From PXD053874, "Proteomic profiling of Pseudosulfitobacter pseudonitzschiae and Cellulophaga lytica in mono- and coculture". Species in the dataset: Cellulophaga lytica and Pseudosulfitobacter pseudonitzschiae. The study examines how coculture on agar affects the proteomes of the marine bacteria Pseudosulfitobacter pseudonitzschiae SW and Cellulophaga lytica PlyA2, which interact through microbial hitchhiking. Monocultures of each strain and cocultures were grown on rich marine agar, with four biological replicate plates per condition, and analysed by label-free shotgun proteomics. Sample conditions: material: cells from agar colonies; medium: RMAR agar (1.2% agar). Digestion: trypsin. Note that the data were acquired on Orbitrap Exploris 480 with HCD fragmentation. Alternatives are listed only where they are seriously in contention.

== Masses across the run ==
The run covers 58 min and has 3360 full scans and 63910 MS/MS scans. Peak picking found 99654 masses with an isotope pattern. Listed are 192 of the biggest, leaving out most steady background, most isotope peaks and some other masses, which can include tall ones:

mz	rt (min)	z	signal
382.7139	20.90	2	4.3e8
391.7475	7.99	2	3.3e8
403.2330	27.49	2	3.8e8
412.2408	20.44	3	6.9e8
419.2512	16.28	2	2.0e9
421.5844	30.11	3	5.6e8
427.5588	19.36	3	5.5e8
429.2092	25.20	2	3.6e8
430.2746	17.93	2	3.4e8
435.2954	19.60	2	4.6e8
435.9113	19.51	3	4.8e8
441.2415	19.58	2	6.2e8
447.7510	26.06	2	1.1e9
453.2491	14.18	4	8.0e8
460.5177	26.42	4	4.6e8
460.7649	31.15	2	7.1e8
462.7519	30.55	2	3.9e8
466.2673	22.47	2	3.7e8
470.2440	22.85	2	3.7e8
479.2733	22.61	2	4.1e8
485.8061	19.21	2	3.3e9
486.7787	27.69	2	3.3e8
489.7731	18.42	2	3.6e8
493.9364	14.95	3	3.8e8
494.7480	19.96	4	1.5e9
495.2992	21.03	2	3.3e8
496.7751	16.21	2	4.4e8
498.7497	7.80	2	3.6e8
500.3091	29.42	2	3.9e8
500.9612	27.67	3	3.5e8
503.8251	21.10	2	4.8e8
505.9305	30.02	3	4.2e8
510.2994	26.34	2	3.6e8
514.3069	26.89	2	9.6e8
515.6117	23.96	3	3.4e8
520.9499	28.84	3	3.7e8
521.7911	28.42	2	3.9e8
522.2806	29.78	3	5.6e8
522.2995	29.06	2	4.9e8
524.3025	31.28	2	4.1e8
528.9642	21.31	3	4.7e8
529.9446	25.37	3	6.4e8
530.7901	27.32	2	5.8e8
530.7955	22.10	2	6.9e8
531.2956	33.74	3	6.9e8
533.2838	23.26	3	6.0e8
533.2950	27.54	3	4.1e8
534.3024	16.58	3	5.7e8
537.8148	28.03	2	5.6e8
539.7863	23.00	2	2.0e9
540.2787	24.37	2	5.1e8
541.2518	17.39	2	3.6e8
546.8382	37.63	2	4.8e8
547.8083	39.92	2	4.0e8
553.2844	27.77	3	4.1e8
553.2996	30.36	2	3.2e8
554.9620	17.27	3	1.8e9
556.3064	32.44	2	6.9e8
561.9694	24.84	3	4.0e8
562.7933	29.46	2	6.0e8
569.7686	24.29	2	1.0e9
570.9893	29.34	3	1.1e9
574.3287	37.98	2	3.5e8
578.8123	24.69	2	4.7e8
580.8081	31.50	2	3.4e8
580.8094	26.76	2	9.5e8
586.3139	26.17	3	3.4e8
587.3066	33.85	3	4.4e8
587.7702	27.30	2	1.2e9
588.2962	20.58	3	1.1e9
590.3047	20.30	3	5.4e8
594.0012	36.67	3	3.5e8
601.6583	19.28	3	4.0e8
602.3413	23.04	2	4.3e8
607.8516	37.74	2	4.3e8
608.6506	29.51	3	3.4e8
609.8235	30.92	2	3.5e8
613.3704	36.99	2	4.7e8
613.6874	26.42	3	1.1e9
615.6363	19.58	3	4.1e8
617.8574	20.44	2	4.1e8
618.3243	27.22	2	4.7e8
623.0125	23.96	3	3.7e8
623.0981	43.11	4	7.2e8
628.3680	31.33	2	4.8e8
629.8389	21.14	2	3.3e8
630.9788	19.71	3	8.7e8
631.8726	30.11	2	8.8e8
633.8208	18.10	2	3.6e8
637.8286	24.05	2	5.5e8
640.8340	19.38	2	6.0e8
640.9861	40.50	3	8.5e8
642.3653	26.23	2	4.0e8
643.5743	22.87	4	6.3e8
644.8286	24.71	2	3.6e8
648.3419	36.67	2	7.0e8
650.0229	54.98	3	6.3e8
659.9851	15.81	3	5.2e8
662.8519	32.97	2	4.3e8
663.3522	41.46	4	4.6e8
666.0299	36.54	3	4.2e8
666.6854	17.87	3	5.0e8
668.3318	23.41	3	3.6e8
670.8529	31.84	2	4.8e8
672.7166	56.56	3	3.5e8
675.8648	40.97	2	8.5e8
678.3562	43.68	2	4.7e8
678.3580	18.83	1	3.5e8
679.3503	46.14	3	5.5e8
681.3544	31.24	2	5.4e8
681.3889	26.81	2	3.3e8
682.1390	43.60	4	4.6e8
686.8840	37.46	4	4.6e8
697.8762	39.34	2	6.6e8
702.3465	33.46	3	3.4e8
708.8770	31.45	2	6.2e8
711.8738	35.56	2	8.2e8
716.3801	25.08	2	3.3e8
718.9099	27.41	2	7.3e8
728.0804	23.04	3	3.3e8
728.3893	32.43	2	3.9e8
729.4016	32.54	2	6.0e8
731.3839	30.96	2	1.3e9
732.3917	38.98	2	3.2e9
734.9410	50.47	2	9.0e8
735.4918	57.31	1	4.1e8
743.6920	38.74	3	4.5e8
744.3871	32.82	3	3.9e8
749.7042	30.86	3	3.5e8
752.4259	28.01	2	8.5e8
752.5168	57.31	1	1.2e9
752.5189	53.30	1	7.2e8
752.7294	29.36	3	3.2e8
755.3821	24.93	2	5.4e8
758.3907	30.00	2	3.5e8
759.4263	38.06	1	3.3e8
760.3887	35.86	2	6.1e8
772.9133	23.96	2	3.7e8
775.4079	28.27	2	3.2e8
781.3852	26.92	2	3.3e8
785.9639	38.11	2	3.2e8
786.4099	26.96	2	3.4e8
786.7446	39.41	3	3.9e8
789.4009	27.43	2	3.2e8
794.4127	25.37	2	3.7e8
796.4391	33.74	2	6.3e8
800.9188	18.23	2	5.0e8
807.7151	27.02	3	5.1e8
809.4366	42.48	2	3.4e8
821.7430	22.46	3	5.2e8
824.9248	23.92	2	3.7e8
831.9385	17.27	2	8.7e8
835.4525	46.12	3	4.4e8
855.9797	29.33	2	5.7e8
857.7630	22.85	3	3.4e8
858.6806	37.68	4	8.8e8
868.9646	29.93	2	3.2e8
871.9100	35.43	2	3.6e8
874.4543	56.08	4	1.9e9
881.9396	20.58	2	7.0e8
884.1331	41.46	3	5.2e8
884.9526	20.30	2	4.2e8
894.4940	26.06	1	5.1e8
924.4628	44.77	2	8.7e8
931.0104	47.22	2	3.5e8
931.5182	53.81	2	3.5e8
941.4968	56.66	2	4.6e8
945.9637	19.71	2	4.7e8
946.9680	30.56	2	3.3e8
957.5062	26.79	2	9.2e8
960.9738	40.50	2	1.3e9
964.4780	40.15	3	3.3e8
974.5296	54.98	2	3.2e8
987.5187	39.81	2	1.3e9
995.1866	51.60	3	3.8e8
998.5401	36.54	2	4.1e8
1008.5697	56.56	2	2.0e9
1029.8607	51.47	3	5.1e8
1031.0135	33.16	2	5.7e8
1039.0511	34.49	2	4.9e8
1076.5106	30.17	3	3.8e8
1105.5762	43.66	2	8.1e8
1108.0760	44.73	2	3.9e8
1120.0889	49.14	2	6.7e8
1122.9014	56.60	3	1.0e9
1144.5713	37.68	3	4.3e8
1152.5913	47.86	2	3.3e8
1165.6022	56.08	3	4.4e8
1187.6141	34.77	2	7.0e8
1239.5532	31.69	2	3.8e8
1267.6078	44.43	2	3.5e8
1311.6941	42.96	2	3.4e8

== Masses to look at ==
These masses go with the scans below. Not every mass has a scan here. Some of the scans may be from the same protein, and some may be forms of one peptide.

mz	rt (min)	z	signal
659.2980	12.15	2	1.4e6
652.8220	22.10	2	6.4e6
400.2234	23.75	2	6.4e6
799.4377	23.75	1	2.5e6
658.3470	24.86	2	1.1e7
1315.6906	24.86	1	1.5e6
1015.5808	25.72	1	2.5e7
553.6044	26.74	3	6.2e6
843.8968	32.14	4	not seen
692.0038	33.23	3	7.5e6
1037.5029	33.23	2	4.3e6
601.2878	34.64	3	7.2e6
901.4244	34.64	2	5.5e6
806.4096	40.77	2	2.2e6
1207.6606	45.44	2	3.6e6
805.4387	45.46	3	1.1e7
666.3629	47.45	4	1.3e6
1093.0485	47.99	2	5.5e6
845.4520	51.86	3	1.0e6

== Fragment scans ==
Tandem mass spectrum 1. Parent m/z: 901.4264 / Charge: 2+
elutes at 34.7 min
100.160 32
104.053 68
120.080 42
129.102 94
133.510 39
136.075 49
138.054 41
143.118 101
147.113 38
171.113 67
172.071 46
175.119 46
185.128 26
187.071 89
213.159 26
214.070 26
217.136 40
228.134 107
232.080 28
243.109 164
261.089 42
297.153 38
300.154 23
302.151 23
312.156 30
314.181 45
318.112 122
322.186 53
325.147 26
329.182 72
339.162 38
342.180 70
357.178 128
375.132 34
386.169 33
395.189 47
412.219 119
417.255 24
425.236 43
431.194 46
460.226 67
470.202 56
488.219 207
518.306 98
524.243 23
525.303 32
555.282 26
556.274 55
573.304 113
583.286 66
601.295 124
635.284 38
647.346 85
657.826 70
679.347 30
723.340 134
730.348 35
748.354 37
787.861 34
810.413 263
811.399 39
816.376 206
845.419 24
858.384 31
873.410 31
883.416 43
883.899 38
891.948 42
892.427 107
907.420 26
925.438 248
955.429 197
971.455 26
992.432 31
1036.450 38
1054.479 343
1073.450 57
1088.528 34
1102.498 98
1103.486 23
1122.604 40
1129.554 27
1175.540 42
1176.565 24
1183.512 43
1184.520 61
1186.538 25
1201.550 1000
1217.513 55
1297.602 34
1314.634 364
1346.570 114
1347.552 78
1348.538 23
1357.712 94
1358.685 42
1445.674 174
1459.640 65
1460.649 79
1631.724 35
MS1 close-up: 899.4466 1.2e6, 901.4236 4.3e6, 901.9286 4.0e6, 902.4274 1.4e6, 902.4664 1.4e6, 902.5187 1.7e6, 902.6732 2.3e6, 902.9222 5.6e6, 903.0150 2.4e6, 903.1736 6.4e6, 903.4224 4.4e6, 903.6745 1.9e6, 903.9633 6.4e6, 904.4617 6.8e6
Fragment annotation: 147.113: y1+ | 417.255: y3+ | 518.306: y4+ | 647.346: y5+ | 810.413: y6+ | 925.438: y7+ | 1054.479: y8+ | 1201.550: y9+ | 1314.634: y10+ | 657.826: y10++ | 1445.674: y11+ | 723.340: y11++ | 787.861: y12++ | 1631.724: y13+ | 816.376: y13++ | 171.113: b2+ | 228.134: b3+ | 357.178: b4+ | 488.219: b5+ | 601.295: b6+ | 992.432: b9+ | 129.102: y1-H2O+ | 907.420: y7-H2O+ | 1184.520: y9-NH3+ | 1297.602: y10-NH3+ | 339.162: b4-H2O+ | 470.202: b5-H2O+ | 583.286: b6-H2O+ | 143.118: a2+ | 329.182: a4+ | 460.226: a5+ | 573.304: a6+ | 892.427: precursor-H2O++ | 187.071: internal GE | 261.089: internal EM | 300.154: internal LGE | 318.112: internal GEM | 431.194: internal LGEM | 104.053: immonium M | 120.080: immonium F | 136.075: immonium Y
Putative peptide: GLGEMIFEDYETNRK
Confidence in the match: 99%
Close rivals: none in contention
From: VWFA domain-containing protein (Celly_2531, F0RIK4)

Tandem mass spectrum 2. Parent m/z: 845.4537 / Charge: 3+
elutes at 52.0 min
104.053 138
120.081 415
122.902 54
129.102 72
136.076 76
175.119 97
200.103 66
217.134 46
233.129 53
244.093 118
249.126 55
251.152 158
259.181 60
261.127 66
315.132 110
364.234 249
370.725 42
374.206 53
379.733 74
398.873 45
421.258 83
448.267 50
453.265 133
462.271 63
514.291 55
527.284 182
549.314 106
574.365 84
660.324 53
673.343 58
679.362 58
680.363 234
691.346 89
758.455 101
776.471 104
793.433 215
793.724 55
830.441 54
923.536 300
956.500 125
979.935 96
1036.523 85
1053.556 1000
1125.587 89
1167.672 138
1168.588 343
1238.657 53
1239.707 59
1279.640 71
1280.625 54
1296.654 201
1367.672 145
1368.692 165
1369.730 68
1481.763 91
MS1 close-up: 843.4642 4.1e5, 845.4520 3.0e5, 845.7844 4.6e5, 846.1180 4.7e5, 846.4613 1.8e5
Fragment annotation: 175.119: y1+ | 421.258: y3+ | 549.314: y4+ | 680.363: y5+ | 793.433: y6+ | 956.500: y7+ | 1053.556: y8+ | 527.284: y8++ | 1168.588: y9+ | 1296.654: y10+ | 1367.672: y11+ | 251.152: b2+ | 364.234: b3+ | 574.365: b5+ | 776.471: b7+ | 923.536: b8+ | 462.271: b8++ | 1167.672: b10+ | 1481.763: b13+ | 1036.523: y8-NH3+ | 758.455: b7-H2O+ | 379.733: b7-H2O++ | 453.265: b8-H2O++ | 200.103: internal AQ | 244.093: internal QD | 315.132: internal AQD | 374.206: internal PYL | 691.346: internal PITTFM | 104.053: immonium M | 120.081: immonium F | 136.076: immonium Y
Putative peptide: LHIPITTFMIAQDPYLMQFVR
Confidence in the match: 99%
Close rivals: none in contention
From: VWFA domain-containing protein (Celly_2531, F0RIK4)

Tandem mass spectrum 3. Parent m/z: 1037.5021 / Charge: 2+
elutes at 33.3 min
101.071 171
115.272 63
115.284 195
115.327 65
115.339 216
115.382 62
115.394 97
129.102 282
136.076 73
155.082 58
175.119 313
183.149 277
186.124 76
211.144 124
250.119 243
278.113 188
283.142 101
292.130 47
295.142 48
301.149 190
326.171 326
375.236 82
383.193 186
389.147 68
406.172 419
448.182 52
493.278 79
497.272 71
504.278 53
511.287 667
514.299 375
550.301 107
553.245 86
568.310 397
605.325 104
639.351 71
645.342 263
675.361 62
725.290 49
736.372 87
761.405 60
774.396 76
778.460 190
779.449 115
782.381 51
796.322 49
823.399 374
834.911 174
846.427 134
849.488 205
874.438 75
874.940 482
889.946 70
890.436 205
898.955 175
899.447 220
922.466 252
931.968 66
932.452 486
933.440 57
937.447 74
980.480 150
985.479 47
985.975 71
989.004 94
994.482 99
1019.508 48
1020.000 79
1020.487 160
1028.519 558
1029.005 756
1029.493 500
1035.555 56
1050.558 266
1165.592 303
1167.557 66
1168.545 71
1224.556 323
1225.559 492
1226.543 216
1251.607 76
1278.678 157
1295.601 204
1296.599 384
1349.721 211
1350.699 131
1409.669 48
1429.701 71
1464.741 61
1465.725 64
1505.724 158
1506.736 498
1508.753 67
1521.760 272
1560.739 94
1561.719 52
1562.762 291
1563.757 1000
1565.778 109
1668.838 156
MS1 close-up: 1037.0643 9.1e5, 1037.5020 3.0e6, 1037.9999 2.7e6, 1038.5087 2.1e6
Fragment annotation: 175.119: y1+ | 375.236: y3+ | 504.278: y4+ | 605.325: y5+ | 736.372: y6+ | 823.399: y7+ | 922.466: y8+ | 1050.558: y9+ | 1165.592: y10+ | 1278.678: y11+ | 1349.721: y12+ | 675.361: y12++ | 1464.741: y13+ | 1521.760: y14+ | 1668.838: y15+ | 834.911: y15++ | 898.955: y16++ | 980.480: y17++ | 278.113: b2+ | 406.172: b3+ | 553.245: b4+ | 725.290: b6+ | 796.322: b7+ | 1251.607: b11+ | 889.946: y16-H2O++ | 890.436: y16-NH3++ | 389.147: b3-NH3+ | 250.119: a2+ | 448.182: internal QFGD | 101.071: immonium Q | 136.076: immonium Y
Putative peptide: NYQFGDALDKVSMTESLR
Confidence in the match: 99%
Close rivals: none in contention
From: VWFA domain-containing protein (Celly_2531, F0RIK4)

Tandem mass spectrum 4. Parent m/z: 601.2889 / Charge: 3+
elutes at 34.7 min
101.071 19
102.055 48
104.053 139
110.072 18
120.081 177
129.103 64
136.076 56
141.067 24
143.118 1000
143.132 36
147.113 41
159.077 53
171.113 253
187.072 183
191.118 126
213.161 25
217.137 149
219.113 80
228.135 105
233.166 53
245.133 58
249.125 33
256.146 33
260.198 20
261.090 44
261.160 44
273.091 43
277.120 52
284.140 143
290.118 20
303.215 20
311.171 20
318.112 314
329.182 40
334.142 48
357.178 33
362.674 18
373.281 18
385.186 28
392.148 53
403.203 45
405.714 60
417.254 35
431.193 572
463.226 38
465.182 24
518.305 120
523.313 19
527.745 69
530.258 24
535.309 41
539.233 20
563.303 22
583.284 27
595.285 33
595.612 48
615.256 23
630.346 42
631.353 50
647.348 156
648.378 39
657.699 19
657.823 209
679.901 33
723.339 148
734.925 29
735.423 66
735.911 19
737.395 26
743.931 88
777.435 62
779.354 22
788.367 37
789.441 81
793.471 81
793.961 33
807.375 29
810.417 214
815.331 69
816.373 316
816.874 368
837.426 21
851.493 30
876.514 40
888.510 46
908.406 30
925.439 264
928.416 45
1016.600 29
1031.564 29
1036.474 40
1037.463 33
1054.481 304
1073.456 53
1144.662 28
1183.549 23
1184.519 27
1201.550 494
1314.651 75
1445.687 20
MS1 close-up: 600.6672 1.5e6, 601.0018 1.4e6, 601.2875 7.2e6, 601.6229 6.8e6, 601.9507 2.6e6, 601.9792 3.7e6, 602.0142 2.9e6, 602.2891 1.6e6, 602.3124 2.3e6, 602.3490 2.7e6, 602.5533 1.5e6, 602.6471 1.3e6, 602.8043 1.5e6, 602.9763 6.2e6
The same neutral mass as scan 1, at another charge and at about the same time. Shared peaks include that scan's y6+, y7+, y8+, y9+, y10++, y11+, y11++ and y13++.
Fragment annotation: 147.113: y1+ | 303.215: y2+ | 417.254: y3+ | 518.305: y4+ | 647.348: y5+ | 810.417: y6+ | 405.714: y6++ | 925.439: y7+ | 463.226: y7++ | 1054.481: y8+ | 527.745: y8++ | 1201.550: y9+ | 657.823: y10++ | 1445.687: y11+ | 723.339: y11++ | 816.373: y13++ | 171.113: b2+ | 228.135: b3+ | 357.178: b4+ | 129.103: y1-H2O+ | 908.406: y7-NH3+ | 1036.474: y8-H2O+ | 1037.463: y8-NH3+ | 1183.549: y9-H2O+ | 1184.519: y9-NH3+ | 779.354: y12-NH3++ | 807.375: y13-H2O++ | 143.118: a2+ | 329.182: a4+ | 595.285: precursor-H2O+++ | 595.612: precursor-NH3+++ | 159.077: internal GE-CO | 187.072: internal GE | 217.137: internal MI-CO | 233.166: internal IF-CO | 245.133: internal MI | 249.125: internal FE-CO | 261.090: internal EM | 261.160: internal IF | 277.120: internal FE | 318.112: internal GEM | 392.148: internal FED | 431.193: internal LGEM | 102.055: immonium E | 104.053: immonium M | 120.081: immonium F | 136.076: immonium Y | 816.874: y13++ iso1
Putative peptide: GLGEMIFEDYETNRK
Confidence in the match: 99%
Close rivals: none in contention
From: VWFA domain-containing protein (Celly_2531, F0RIK4)

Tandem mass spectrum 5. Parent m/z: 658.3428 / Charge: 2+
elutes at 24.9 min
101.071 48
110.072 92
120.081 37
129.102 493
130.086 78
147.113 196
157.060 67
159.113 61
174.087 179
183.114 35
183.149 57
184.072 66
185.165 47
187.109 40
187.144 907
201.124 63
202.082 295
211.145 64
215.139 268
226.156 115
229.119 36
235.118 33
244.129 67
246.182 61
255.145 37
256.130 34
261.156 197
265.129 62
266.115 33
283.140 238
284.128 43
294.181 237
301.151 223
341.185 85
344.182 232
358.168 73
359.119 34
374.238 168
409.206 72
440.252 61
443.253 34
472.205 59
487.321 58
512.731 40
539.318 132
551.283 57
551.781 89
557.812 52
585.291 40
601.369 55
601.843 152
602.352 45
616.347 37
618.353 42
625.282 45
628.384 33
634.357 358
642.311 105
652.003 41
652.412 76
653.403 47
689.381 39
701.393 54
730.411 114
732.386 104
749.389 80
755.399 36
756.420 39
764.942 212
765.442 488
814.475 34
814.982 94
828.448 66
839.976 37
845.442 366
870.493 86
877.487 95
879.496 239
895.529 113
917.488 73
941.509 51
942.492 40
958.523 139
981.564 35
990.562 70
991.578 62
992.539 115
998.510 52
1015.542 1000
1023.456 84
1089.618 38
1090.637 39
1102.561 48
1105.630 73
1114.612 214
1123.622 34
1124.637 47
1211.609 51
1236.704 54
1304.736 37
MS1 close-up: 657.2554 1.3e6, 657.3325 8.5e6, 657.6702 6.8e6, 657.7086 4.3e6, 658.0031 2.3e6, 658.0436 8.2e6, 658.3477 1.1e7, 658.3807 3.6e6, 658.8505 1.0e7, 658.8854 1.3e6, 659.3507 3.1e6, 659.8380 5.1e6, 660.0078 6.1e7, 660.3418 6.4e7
Fragment annotation: 147.113: y1+ | 261.156: y2+ | 374.238: y3+ | 487.321: y4+ | 601.369: y5+ | 730.411: y6+ | 845.442: y7+ | 958.523: y8+ | 1015.542: y9+ | 1114.612: y10+ | 557.812: y10++ | 202.082: b2+ | 301.151: b3+ | 358.168: b4+ | 129.102: y1-H2O+ | 130.086: y1-NH3+ | 244.129: y2-NH3+ | 998.510: y9-NH3+ | 184.072: b2-H2O+ | 283.140: b3-H2O+ | 284.128: b3-NH3+ | 174.087: a2+ | 359.119: internal DEN | 472.205: internal LDEN
Putative peptide: NSVGLDENIINK
Confidence in the match: 90%
Close rivals: none in contention
From: VWFA domain-containing protein (Celly_2531, F0RIK4)

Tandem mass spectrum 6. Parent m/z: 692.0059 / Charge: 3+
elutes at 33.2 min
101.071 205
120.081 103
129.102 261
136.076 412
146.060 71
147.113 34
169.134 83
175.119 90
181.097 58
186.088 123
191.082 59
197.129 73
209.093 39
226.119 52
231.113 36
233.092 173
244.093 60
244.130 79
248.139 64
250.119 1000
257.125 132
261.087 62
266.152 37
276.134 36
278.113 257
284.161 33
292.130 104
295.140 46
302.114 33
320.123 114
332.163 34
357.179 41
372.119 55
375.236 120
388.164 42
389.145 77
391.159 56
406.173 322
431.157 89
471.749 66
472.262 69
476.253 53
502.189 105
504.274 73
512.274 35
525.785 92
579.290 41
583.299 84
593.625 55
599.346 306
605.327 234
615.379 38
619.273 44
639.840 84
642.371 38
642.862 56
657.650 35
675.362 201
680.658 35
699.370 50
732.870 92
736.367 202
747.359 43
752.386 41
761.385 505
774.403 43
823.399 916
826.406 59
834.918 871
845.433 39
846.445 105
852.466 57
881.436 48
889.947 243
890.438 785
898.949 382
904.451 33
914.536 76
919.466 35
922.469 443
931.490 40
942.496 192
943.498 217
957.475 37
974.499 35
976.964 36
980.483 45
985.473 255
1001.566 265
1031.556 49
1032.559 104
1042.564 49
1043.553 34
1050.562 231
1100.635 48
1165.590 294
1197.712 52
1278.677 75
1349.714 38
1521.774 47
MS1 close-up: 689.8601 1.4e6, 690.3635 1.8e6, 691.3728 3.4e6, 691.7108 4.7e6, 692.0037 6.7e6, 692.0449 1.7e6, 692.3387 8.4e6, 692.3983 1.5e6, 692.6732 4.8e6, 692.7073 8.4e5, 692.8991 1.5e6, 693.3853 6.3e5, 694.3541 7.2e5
The same neutral mass as scan 3, at another charge and at about the same time. The peaks in common include that scan's y10+, y11+, y12+, y12++, y14+, y15++, y16++ and y17++.
Fragment annotation: 175.119: y1+ | 375.236: y3+ | 504.274: y4+ | 605.327: y5+ | 736.367: y6+ | 823.399: y7+ | 922.469: y8+ | 1050.562: y9+ | 525.785: y9++ | 1165.590: y10+ | 583.299: y10++ | 1278.677: y11+ | 639.840: y11++ | 1349.714: y12+ | 675.362: y12++ | 732.870: y13++ | 1521.774: y14+ | 761.385: y14++ | 834.918: y15++ | 898.949: y16++ | 980.483: y17++ | 278.113: b2+ | 406.173: b3+ | 244.130: y4-NH3++ | 904.451: y8-H2O+ | 1032.559: y9-H2O+ | 752.386: y14-H2O++ | 826.406: y15-NH3++ | 889.947: y16-H2O++ | 890.438: y16-NH3++ | 261.087: b2-NH3+ | 388.164: b3-H2O+ | 389.145: b3-NH3+ | 250.119: a2+ | 244.093: internal GDA | 248.139: internal QF-CO | 276.134: internal QF | 292.130: internal YQ | 320.123: internal FGD | 357.179: internal GDAL | 391.159: internal FGDA | 101.071: immonium Q | 120.081: immonium F | 136.076: immonium Y
Putative peptide: NYQFGDALDKVSMTESLR
Confidence in the match: 99%
Close rivals: none in contention
From: VWFA domain-containing protein (Celly_2531, F0RIK4)
Likely also present: ANALFASDKIVPAYVTTYK, 3+, precursor 691.38. Ions: 147.113: y1+ | 186.088: b2+ | 257.125: b3+ | 512.274: y4+ | 774.403: y6+ | 942.496: y8+ | 1031.556: b10+

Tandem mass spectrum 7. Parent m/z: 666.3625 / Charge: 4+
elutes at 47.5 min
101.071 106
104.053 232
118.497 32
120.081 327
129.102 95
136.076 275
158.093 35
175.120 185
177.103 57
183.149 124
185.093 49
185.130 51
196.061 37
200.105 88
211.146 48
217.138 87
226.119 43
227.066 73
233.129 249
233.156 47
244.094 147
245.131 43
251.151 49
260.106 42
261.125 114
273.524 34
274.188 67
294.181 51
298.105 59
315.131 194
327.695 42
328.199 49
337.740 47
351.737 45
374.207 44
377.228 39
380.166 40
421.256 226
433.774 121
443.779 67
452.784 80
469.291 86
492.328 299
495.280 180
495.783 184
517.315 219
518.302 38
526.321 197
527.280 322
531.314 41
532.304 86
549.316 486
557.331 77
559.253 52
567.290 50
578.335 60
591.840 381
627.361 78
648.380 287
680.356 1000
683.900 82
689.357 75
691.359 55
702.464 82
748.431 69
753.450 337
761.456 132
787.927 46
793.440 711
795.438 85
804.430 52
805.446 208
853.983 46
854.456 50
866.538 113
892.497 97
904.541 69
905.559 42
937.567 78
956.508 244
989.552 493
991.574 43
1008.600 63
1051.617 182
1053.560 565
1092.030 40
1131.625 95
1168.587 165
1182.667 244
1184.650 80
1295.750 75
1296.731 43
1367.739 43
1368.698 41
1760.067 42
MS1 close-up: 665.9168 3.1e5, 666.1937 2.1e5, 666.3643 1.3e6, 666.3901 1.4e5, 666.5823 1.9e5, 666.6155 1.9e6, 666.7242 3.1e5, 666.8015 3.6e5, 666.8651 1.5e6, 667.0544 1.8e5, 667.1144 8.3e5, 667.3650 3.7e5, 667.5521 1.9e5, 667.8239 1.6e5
Relative to scan 2, this peptide measures about 128.08 Da heavier. Shared peaks include that scan's y3+, y4+, y5+, y6+, y7+, y8+, y8++ and y9+. Shifted by that mass, divided by the ion's charge: that scan's b3+ to 492.328 (b4+ here), b8+ to 1051.617 (b9+ here), b8++ to 526.321 (b9++ here), b10+ to 1295.750 (b11+ here).
Fragment annotation: 175.120: y1+ | 274.188: y2+ | 421.256: y3+ | 549.316: y4+ | 680.356: y5+ | 793.440: y6+ | 956.508: y7+ | 1053.560: y8+ | 527.280: y8++ | 1168.587: y9+ | 492.328: b4+ | 702.464: b6+ | 351.737: b6++ | 452.784: b8++ | 1051.617: b9+ | 526.321: b9++ | 1182.667: b10+ | 591.840: b10++ | 1295.750: b11+ | 648.380: b11++ | 683.900: b12++ | 805.446: b14++ | 853.983: b15++ | 158.093: y1-NH3+ | 443.779: b8-H2O++ | 517.315: b9-H2O++ | 183.149: internal IP-CO | 185.130: internal IA | 200.105: internal AQ | 211.146: internal IP | 217.138: internal MI-CO | 233.129: internal PY-CO | 244.094: internal QD | 245.131: internal MI | 251.151: internal LH | 260.106: internal MQ | 261.125: internal PY | 315.131: internal AQD | 374.207: internal PYL | 380.166: internal TFM | 101.071: immonium Q | 104.053: immonium M | 120.081: immonium F | 136.076: immonium Y
Putative peptide: KLHIPITTFMIAQDPYLMQFVR
Confidence in the match: 99%
Close rivals: none in contention
From: VWFA domain-containing protein (Celly_2531, F0RIK4)

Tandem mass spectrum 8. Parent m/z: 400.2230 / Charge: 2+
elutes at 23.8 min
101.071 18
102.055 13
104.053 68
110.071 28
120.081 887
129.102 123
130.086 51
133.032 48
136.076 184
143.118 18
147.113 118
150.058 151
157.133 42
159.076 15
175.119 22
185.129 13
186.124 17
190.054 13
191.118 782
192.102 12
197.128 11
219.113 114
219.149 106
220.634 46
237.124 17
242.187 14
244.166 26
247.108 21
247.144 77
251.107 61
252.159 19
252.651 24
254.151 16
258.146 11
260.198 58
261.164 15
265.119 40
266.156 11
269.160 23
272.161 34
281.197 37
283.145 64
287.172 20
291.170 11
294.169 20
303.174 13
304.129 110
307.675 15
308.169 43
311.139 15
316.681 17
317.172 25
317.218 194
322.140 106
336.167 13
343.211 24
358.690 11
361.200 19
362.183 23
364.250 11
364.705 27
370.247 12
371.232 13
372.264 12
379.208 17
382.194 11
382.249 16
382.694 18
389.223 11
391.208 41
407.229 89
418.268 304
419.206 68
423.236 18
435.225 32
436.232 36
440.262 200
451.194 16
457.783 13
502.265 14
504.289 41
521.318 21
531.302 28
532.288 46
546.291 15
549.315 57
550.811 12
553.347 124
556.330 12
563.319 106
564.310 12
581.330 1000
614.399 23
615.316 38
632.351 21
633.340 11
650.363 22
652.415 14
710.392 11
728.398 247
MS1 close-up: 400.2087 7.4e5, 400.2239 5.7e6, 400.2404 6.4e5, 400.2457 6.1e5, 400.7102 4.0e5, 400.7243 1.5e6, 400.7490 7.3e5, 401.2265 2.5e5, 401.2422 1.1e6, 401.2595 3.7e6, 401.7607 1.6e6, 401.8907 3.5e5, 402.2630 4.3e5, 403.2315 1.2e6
Fragment annotation: 147.113: y1+ | 260.198: y2+ | 317.218: y3+ | 418.268: y4+ | 581.330: y5+ | 291.170: y5++ | 728.398: y6+ | 364.705: y6++ | 219.113: b2+ | 129.102: y1-H2O+ | 130.086: y1-NH3+ | 242.187: y2-H2O+ | 563.319: y5-H2O+ | 564.310: y5-NH3+ | 710.392: y6-H2O+ | 191.118: a2+ | 159.076: internal TG | 237.124: internal YT-CO | 247.108: internal YT-H2O | 254.151: internal TGL-H2O | 265.119: internal YT | 272.161: internal TGL | 283.145: internal FY-CO | 304.129: internal YTG-H2O | 311.139: internal FY | 322.140: internal YTG | 435.225: internal YTGL | 120.081: immonium F | 136.076: immonium Y
Putative peptide: AFYTGLK
Confidence in the match: 99%
Close rivals: none in contention
From: VWFA domain-containing protein (Celly_2531, F0RIK4)

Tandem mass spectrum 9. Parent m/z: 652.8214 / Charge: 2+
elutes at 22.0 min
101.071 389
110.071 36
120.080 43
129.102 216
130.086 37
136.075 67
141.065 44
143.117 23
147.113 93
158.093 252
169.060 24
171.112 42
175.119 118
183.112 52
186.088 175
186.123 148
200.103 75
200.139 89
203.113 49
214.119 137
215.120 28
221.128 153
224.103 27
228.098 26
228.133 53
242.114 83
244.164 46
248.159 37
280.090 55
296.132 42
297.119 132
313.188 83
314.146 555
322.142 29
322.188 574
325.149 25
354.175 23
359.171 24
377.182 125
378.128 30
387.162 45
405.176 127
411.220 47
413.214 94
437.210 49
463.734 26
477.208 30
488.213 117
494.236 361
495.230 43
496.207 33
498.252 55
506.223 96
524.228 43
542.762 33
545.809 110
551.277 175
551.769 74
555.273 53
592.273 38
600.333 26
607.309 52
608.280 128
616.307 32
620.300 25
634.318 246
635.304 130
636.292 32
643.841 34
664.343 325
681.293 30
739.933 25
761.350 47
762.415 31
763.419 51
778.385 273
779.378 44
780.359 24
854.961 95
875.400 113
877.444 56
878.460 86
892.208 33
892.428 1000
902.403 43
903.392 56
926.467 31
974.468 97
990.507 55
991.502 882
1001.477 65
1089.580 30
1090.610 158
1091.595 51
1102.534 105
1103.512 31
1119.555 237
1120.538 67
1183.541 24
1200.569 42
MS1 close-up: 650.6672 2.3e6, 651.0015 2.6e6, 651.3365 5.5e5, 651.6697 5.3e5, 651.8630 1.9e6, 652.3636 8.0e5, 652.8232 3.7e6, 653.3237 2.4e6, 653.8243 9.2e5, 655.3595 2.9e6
Fragment annotation: 175.119: y1+ | 322.188: y2+ | 437.210: y3+ | 494.236: y4+ | 664.343: y6+ | 778.385: y7+ | 892.428: y8+ | 991.502: y9+ | 1119.555: y10+ | 186.088: b2+ | 314.146: b3+ | 413.214: b4+ | 477.208: y4-NH3+ | 875.400: y8-NH3+ | 974.468: y9-NH3+ | 1102.534: y10-NH3+ | 551.277: y10-H2O++ | 551.769: y10-NH3++ | 169.060: b2-NH3+ | 296.132: b3-H2O+ | 297.119: b3-NH3+ | 681.293: b7-NH3+ | 158.093: a2+ | 143.117: internal GI-CO | 171.112: internal GI | 186.123: internal VN-CO | 200.103: internal AQ | 200.139: internal QV-CO | 214.119: internal VN | 228.133: internal QV | 101.071: immonium Q | 120.080: immonium F
Putative peptide: NAQVNNGIGDFR
Confidence in the match: 99%
Close rivals: none in contention
From: VWFA domain-containing protein (Celly_2531, F0RIK4)

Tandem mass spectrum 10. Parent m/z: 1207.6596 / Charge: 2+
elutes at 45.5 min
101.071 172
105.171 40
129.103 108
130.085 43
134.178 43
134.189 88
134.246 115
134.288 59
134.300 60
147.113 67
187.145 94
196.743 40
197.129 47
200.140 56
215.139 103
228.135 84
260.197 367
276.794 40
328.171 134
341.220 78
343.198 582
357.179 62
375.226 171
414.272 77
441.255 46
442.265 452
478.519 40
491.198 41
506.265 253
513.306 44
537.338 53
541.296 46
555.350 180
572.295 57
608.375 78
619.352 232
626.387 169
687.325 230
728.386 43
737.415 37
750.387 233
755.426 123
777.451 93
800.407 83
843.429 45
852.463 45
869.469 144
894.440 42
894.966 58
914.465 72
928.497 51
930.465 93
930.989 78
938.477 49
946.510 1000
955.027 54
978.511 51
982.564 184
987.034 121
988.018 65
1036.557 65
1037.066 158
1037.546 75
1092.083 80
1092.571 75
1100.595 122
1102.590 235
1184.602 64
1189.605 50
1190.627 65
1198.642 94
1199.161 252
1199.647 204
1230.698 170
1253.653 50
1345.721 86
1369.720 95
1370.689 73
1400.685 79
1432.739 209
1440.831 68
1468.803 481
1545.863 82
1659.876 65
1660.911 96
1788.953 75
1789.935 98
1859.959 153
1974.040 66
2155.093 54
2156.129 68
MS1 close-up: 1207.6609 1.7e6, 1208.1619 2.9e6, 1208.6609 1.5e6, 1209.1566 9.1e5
Fragment annotation: 147.113: y1+ | 260.197: y2+ | 375.226: y3+ | 506.265: y4+ | 619.352: y5+ | 750.387: y6+ | 946.510: y8+ | 1102.590: y10+ | 1230.698: y11+ | 1345.721: y12+ | 1432.739: y13+ | 1545.863: y14+ | 1659.876: y15+ | 1788.953: y16+ | 894.966: y16++ | 1859.959: y17+ | 987.034: y18++ | 1036.557: y19++ | 1100.595: y20++ | 215.139: b2+ | 343.198: b3+ | 442.265: b4+ | 555.350: b5+ | 626.387: b6+ | 755.426: b7+ | 869.469: b8+ | 982.564: b9+ | 1184.602: b11+ | 1369.720: b13+ | 1468.803: b14+ | 955.027: b18++ | 2155.093: b20+ | 129.103: y1-H2O+ | 130.085: y1-NH3+ | 928.497: y8-H2O+ | 978.511: y18-NH3++ | 1092.083: y20-NH3++ | 197.129: b2-H2O+ | 537.338: b5-H2O+ | 608.375: b6-H2O+ | 737.415: b7-H2O+ | 187.145: a2+ | 414.272: a4+ | 1198.642: precursor-H2O++ | 1199.161: precursor-NH3++ | 200.140: internal QV-CO | 228.135: internal QV | 328.171: internal PVM | 341.220: internal LQV | 357.179: internal ENL | 441.255: internal PVML | 491.198: internal MLMD | 572.295: internal PVMLM | 687.325: internal PVMLMD | 101.071: immonium Q | 1037.066: y19++ iso1
Putative peptide: TLQVLAENLSDKGVPVMLMDLK
Confidence in the match: 99%
Close rivals: none in contention
From: Helicase HerA-like C-terminal domain-containing protein (Celly_2192, F0RF38)

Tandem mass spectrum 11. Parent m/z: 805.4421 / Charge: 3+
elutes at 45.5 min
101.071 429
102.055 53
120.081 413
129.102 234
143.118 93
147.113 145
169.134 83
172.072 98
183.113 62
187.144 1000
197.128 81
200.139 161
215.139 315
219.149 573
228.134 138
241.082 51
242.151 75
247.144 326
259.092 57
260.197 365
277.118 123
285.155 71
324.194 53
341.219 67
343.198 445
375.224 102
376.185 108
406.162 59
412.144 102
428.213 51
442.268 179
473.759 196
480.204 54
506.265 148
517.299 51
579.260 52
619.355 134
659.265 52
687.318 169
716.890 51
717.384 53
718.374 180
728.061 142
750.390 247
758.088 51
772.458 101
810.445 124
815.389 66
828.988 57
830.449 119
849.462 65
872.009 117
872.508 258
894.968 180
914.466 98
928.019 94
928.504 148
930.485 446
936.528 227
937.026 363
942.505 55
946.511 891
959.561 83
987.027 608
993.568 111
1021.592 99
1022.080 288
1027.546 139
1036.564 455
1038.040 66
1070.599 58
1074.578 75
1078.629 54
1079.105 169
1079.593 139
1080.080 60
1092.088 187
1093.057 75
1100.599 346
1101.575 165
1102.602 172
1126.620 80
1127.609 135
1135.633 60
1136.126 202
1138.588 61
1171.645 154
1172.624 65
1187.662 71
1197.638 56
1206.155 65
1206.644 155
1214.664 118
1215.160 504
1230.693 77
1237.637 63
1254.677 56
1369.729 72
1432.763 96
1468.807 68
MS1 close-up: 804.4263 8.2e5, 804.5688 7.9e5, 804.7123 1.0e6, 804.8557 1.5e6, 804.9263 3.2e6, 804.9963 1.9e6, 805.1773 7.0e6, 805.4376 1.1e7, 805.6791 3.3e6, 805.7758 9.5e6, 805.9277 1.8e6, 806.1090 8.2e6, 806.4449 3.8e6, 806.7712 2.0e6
The same neutral mass as scan 10, in a different charge state and at about the same time. Recurring here: that scan's y8+, y10+, y11+, y13+, y16++, y18++, y19++ and y20++.
Fragment annotation: 147.113: y1+ | 260.197: y2+ | 375.224: y3+ | 506.265: y4+ | 619.355: y5+ | 750.390: y6+ | 849.462: y7+ | 946.511: y8+ | 473.759: y8++ | 1102.602: y10+ | 1230.693: y11+ | 1432.763: y13+ | 716.890: y13++ | 830.449: y15++ | 894.968: y16++ | 930.485: y17++ | 987.027: y18++ | 1036.564: y19++ | 1100.599: y20++ | 215.139: b2+ | 343.198: b3+ | 442.268: b4+ | 1369.729: b13+ | 1468.807: b14+ | 129.102: y1-H2O+ | 928.504: y8-H2O+ | 1027.546: y19-H2O++ | 1092.088: y20-NH3++ | 197.128: b2-H2O+ | 187.144: a2+ | 200.139: internal QV-CO | 228.134: internal QV | 242.151: internal LQ | 341.219: internal LQV | 428.213: internal LAEN | 687.318: internal PVMLMD | 101.071: immonium Q | 102.055: immonium E
Putative peptide: TLQVLAENLSDKGVPVMLMDLK
Confidence in the match: 99%
Close rivals: none in contention
From: Helicase HerA-like C-terminal domain-containing protein (Celly_2192, F0RF38)
Likely also present: VFEENGISANNGLESLLNKLDKISNGAEIK, 4+, precursor 804.93. Ions: 247.144: b2+ | 376.185: b3+ | 517.299: y5+ | 718.374: y7+ | 1074.578: y10+ | 1187.662: y11+

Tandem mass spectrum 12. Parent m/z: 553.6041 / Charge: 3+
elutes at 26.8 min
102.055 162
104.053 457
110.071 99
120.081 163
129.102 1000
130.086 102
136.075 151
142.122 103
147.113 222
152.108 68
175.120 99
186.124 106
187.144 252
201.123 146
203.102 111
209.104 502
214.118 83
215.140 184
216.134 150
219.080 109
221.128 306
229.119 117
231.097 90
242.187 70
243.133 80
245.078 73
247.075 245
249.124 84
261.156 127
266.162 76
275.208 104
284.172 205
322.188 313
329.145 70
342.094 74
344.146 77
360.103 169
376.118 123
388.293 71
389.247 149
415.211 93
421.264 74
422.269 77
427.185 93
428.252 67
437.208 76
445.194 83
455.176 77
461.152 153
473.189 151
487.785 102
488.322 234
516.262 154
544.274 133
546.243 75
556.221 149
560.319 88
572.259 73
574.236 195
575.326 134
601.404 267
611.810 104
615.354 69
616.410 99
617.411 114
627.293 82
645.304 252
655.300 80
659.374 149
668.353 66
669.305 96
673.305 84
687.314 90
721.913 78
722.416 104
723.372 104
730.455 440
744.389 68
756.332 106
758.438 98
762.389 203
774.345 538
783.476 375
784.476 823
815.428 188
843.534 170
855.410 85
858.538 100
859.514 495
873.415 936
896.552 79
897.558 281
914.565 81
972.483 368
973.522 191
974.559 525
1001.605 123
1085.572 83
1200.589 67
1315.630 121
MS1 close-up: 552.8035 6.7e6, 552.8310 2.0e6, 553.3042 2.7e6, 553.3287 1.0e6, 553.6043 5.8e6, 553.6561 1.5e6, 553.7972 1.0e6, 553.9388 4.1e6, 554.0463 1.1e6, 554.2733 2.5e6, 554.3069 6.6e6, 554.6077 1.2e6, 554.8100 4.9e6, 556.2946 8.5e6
Fragment annotation: 147.113: y1+ | 284.172: y2+ | 415.211: y3+ | 516.262: y4+ | 645.304: y5+ | 774.345: y6+ | 873.415: y7+ | 437.208: y7++ | 972.483: y8+ | 1085.572: y9+ | 1200.589: y10+ | 1315.630: y11+ | 215.140: b2+ | 574.236: b5+ | 687.314: b6+ | 129.102: y1-H2O+ | 130.086: y1-NH3+ | 266.162: y2-H2O+ | 627.293: y5-H2O+ | 756.332: y6-H2O+ | 855.410: y7-H2O+ | 556.221: b5-H2O+ | 669.305: b6-H2O+ | 187.144: a2+ | 546.243: a5+ | 342.094: internal EDD-H2O | 344.146: internal DDL | 360.103: internal EDD | 461.152: internal TEDD | 473.189: internal EDDL | 102.055: immonium E | 104.053: immonium M | 110.071: immonium H
Putative peptide: LTEDDLVVEETMHK
Confidence in the match: 99%
Close rivals: none in contention
From: VWFA domain-containing protein (Celly_2531, F0RIK4)

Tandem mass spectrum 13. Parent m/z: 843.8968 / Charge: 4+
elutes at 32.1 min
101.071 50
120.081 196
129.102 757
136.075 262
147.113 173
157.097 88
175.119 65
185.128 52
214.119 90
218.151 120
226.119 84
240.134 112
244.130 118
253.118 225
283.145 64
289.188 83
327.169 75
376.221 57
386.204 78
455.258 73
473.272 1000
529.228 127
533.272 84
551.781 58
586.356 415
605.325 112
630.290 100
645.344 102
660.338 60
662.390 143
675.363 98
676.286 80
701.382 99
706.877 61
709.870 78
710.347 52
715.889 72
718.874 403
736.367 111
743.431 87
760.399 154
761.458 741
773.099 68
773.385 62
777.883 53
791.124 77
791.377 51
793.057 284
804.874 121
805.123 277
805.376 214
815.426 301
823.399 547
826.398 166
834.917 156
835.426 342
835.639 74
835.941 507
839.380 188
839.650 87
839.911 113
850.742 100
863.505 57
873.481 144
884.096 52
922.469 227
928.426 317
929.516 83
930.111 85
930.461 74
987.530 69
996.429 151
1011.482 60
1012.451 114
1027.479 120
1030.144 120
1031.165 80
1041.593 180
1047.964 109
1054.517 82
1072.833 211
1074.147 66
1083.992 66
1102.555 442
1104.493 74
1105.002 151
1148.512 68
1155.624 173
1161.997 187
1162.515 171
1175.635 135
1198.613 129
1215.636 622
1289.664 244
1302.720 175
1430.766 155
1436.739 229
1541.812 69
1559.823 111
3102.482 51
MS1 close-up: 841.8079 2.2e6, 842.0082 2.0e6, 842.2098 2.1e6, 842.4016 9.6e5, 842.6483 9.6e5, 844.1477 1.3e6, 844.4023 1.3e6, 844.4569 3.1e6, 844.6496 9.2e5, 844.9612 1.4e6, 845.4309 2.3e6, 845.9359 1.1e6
Compared with scan 6, the neutral mass is about 1298.56 Da heavier. Recurring here: that scan's y1+, y5+, y6+, y7+, y8+, y12++ and y15++.
Fragment annotation: 175.119: y1+ | 605.325: y5+ | 736.367: y6+ | 823.399: y7+ | 922.469: y8+ | 675.363: y12++ | 834.917: y15++ | 793.057: y20+++ | 884.096: y23+++ | 1030.144: y27+++ | 1072.833: y29+++ | 804.874: y29++++ | 157.097: b2+ | 214.119: b3+ | 1047.964: b20++ | 1104.493: b21++ | 1161.997: b22++ | 244.130: y4-NH3++ | 826.398: y15-NH3++ | 129.102: a2+ | 839.650: precursor-NH3++++ | 101.071: immonium Q | 120.081: immonium F | 136.075: immonium Y | 805.123: y29++++ iso1 | 805.376: y29++++ iso2 | 1105.002: b21++ iso1
Putative peptide: GVGAGDEHTGDFRNYQFGDALDKVSMTESLR
Confidence in the match: 99%
Close rivals: none in contention
From: VWFA domain-containing protein (Celly_2531, F0RIK4)

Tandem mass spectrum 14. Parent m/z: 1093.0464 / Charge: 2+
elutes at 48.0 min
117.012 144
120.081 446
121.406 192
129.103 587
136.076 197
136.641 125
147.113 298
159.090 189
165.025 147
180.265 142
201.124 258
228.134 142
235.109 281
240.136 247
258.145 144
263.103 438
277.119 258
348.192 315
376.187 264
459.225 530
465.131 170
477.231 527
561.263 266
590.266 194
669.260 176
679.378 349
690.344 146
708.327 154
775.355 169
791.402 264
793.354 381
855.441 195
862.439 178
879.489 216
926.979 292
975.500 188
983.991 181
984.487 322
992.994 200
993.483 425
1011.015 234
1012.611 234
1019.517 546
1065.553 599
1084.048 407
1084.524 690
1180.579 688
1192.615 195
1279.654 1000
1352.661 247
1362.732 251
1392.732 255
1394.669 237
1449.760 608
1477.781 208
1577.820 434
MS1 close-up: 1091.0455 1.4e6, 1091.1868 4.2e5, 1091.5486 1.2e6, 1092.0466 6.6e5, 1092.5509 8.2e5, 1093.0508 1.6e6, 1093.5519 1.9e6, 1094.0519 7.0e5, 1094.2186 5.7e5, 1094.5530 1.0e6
Fragment annotation: 147.113: y1+ | 679.378: y6+ | 879.489: y8+ | 1065.553: y10+ | 1180.579: y11+ | 1279.654: y12+ | 1392.732: y13+ | 1449.760: y14+ | 1577.820: y16+ | 263.103: b2+ | 376.187: b3+ | 477.231: b4+ | 793.354: b8+ | 129.103: y1-H2O+ | 459.225: b4-H2O+ | 590.266: b5-H2O+ | 235.109: a2+ | 348.192: a3+ | 1084.048: precursor-H2O++ | 1084.524: precursor-NH3++ | 201.124: internal TV | 120.081: immonium F
Putative peptide: DFITMGAGIVDGETVTNAFVK
Confidence in the match: 99%
Close rivals: none in contention
From: Helicase HerA-like C-terminal domain-containing protein (Celly_2192, F0RF38)

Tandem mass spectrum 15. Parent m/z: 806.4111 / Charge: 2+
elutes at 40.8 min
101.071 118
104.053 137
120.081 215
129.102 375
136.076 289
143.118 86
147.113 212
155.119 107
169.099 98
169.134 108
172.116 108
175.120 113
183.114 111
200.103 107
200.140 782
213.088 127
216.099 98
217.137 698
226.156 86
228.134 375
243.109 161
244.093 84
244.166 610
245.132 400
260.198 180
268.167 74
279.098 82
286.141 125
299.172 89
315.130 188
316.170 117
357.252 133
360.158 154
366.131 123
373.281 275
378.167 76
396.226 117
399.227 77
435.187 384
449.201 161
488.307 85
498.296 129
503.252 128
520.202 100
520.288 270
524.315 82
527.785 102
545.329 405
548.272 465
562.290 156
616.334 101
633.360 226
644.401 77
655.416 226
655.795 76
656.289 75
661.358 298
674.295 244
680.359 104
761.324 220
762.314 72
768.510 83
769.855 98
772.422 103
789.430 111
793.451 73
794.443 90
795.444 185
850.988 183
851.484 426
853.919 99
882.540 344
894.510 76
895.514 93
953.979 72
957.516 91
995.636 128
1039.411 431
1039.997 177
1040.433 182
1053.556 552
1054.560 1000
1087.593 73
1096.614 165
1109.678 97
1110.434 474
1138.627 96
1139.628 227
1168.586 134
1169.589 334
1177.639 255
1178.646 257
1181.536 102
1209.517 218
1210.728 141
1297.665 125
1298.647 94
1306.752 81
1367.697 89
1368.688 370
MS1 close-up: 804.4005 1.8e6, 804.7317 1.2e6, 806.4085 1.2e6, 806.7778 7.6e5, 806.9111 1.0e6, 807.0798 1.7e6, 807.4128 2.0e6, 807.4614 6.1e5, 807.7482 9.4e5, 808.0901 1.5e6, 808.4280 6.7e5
Compared with scan 2, the neutral mass is about 922.53 Da lighter. Shared peaks include scan 2's y1+, y5+, y6+, y8+, y9+ and y11+.
Fragment annotation: 175.120: y1+ | 680.359: y5+ | 793.451: y6+ | 1053.556: y8+ | 1168.586: y9+ | 1367.697: y11+ | 245.132: b2+ | 316.170: b3+ | 217.137: a2+ | 101.071: immonium Q | 104.053: immonium M | 120.081: immonium F | 136.076: immonium Y
Putative peptide: MIAQDPYLMQFVR
Confidence in the match: 70%
Close rivals: none in contention
From: VWFA domain-containing protein (Celly_2531, F0RIK4), if the peptide is right

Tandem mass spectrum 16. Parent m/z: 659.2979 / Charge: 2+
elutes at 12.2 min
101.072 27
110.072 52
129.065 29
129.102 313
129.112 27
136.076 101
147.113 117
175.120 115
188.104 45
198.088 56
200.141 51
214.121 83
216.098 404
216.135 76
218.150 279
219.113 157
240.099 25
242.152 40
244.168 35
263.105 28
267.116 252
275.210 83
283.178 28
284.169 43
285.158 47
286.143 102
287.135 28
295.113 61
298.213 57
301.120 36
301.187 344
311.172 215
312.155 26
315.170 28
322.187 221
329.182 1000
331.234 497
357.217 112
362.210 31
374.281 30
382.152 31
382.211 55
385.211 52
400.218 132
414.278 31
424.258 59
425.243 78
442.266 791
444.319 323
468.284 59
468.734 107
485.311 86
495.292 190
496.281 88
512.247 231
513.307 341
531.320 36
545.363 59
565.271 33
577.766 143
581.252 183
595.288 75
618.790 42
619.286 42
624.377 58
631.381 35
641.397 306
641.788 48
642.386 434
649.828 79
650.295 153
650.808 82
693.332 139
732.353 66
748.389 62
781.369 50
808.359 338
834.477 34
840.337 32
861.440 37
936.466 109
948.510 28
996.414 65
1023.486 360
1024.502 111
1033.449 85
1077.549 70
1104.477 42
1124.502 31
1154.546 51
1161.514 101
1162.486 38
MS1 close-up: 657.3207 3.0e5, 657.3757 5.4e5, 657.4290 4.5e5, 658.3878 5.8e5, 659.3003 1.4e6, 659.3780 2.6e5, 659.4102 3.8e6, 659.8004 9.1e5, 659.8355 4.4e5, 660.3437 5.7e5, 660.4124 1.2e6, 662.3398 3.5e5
Fragment annotation: 175.120: y1+ | 322.187: y2+ | 565.271: y4+ | 693.332: y5+ | 808.359: y6+ | 936.466: y7+ | 468.734: y7++ | 1023.486: y8+ | 512.247: y8++ | 1154.546: y9+ | 577.766: y9++ | 295.113: b2+ | 996.414: b8+ | 267.116: a2+ | 650.295: precursor-H2O++ | 101.072: immonium Q | 129.112: immonium R | 136.076: immonium Y
Putative peptide: YMSKDQENFR
Confidence in the match: 90%
Close rivals: none in contention

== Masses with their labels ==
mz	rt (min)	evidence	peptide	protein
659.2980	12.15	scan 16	YMSKDQENFR	-
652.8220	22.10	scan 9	NAQVNNGIGDFR	VWFA domain-containing protein (F0RIK4)
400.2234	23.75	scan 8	AFYTGLK	VWFA domain-containing protein (F0RIK4)
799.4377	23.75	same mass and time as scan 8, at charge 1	AFYTGLK	VWFA domain-containing protein (F0RIK4)
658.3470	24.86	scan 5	NSVGLDENIINK	VWFA domain-containing protein (F0RIK4)
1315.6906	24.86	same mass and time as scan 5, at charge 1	NSVGLDENIINK	VWFA domain-containing protein (F0RIK4)
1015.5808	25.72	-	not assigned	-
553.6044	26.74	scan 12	LTEDDLVVEETMHK	VWFA domain-containing protein (F0RIK4)
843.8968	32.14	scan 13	GVGAGDEHTGDFRNYQFGDALDKVSMTESLR	VWFA domain-containing protein (F0RIK4)
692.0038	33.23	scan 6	NYQFGDALDKVSMTESLR	VWFA domain-containing protein (F0RIK4)
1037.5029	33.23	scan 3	NYQFGDALDKVSMTESLR	VWFA domain-containing protein (F0RIK4)
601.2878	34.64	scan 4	GLGEMIFEDYETNRK	VWFA domain-containing protein (F0RIK4)
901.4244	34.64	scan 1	GLGEMIFEDYETNRK	VWFA domain-containing protein (F0RIK4)
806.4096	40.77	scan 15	MIAQDPYLMQFVR (uncertain)	VWFA domain-containing protein (F0RIK4), if the peptide is right
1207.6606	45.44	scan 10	TLQVLAENLSDKGVPVMLMDLK	Helicase HerA-like C-terminal domain-containing protein (F0RF38)
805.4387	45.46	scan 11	TLQVLAENLSDKGVPVMLMDLK	Helicase HerA-like C-terminal domain-containing protein (F0RF38)
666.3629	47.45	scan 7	KLHIPITTFMIAQDPYLMQFVR	VWFA domain-containing protein (F0RIK4)
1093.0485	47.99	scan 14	DFITMGAGIVDGETVTNAFVK	Helicase HerA-like C-terminal domain-containing protein (F0RF38)
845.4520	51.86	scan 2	LHIPITTFMIAQDPYLMQFVR	VWFA domain-containing protein (F0RIK4)

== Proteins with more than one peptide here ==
- Scans 1, 2, 3, 4, 5, 6, 7, 8, 9, 12 and 13: 9 peptides of VWFA domain-containing protein (Celly_2531, F0RIK4). These scans cover residues 124-180, 297-308, 318-339 and 349-370 of its 375 residues. Scan 15 may belong here too.
- Scans 10, 11 and 14: 2 peptides of Helicase HerA-like C-terminal domain-containing protein (Celly_2192, F0RF38). These scans cover residues 20-40 and 63-84 of its 502 residues.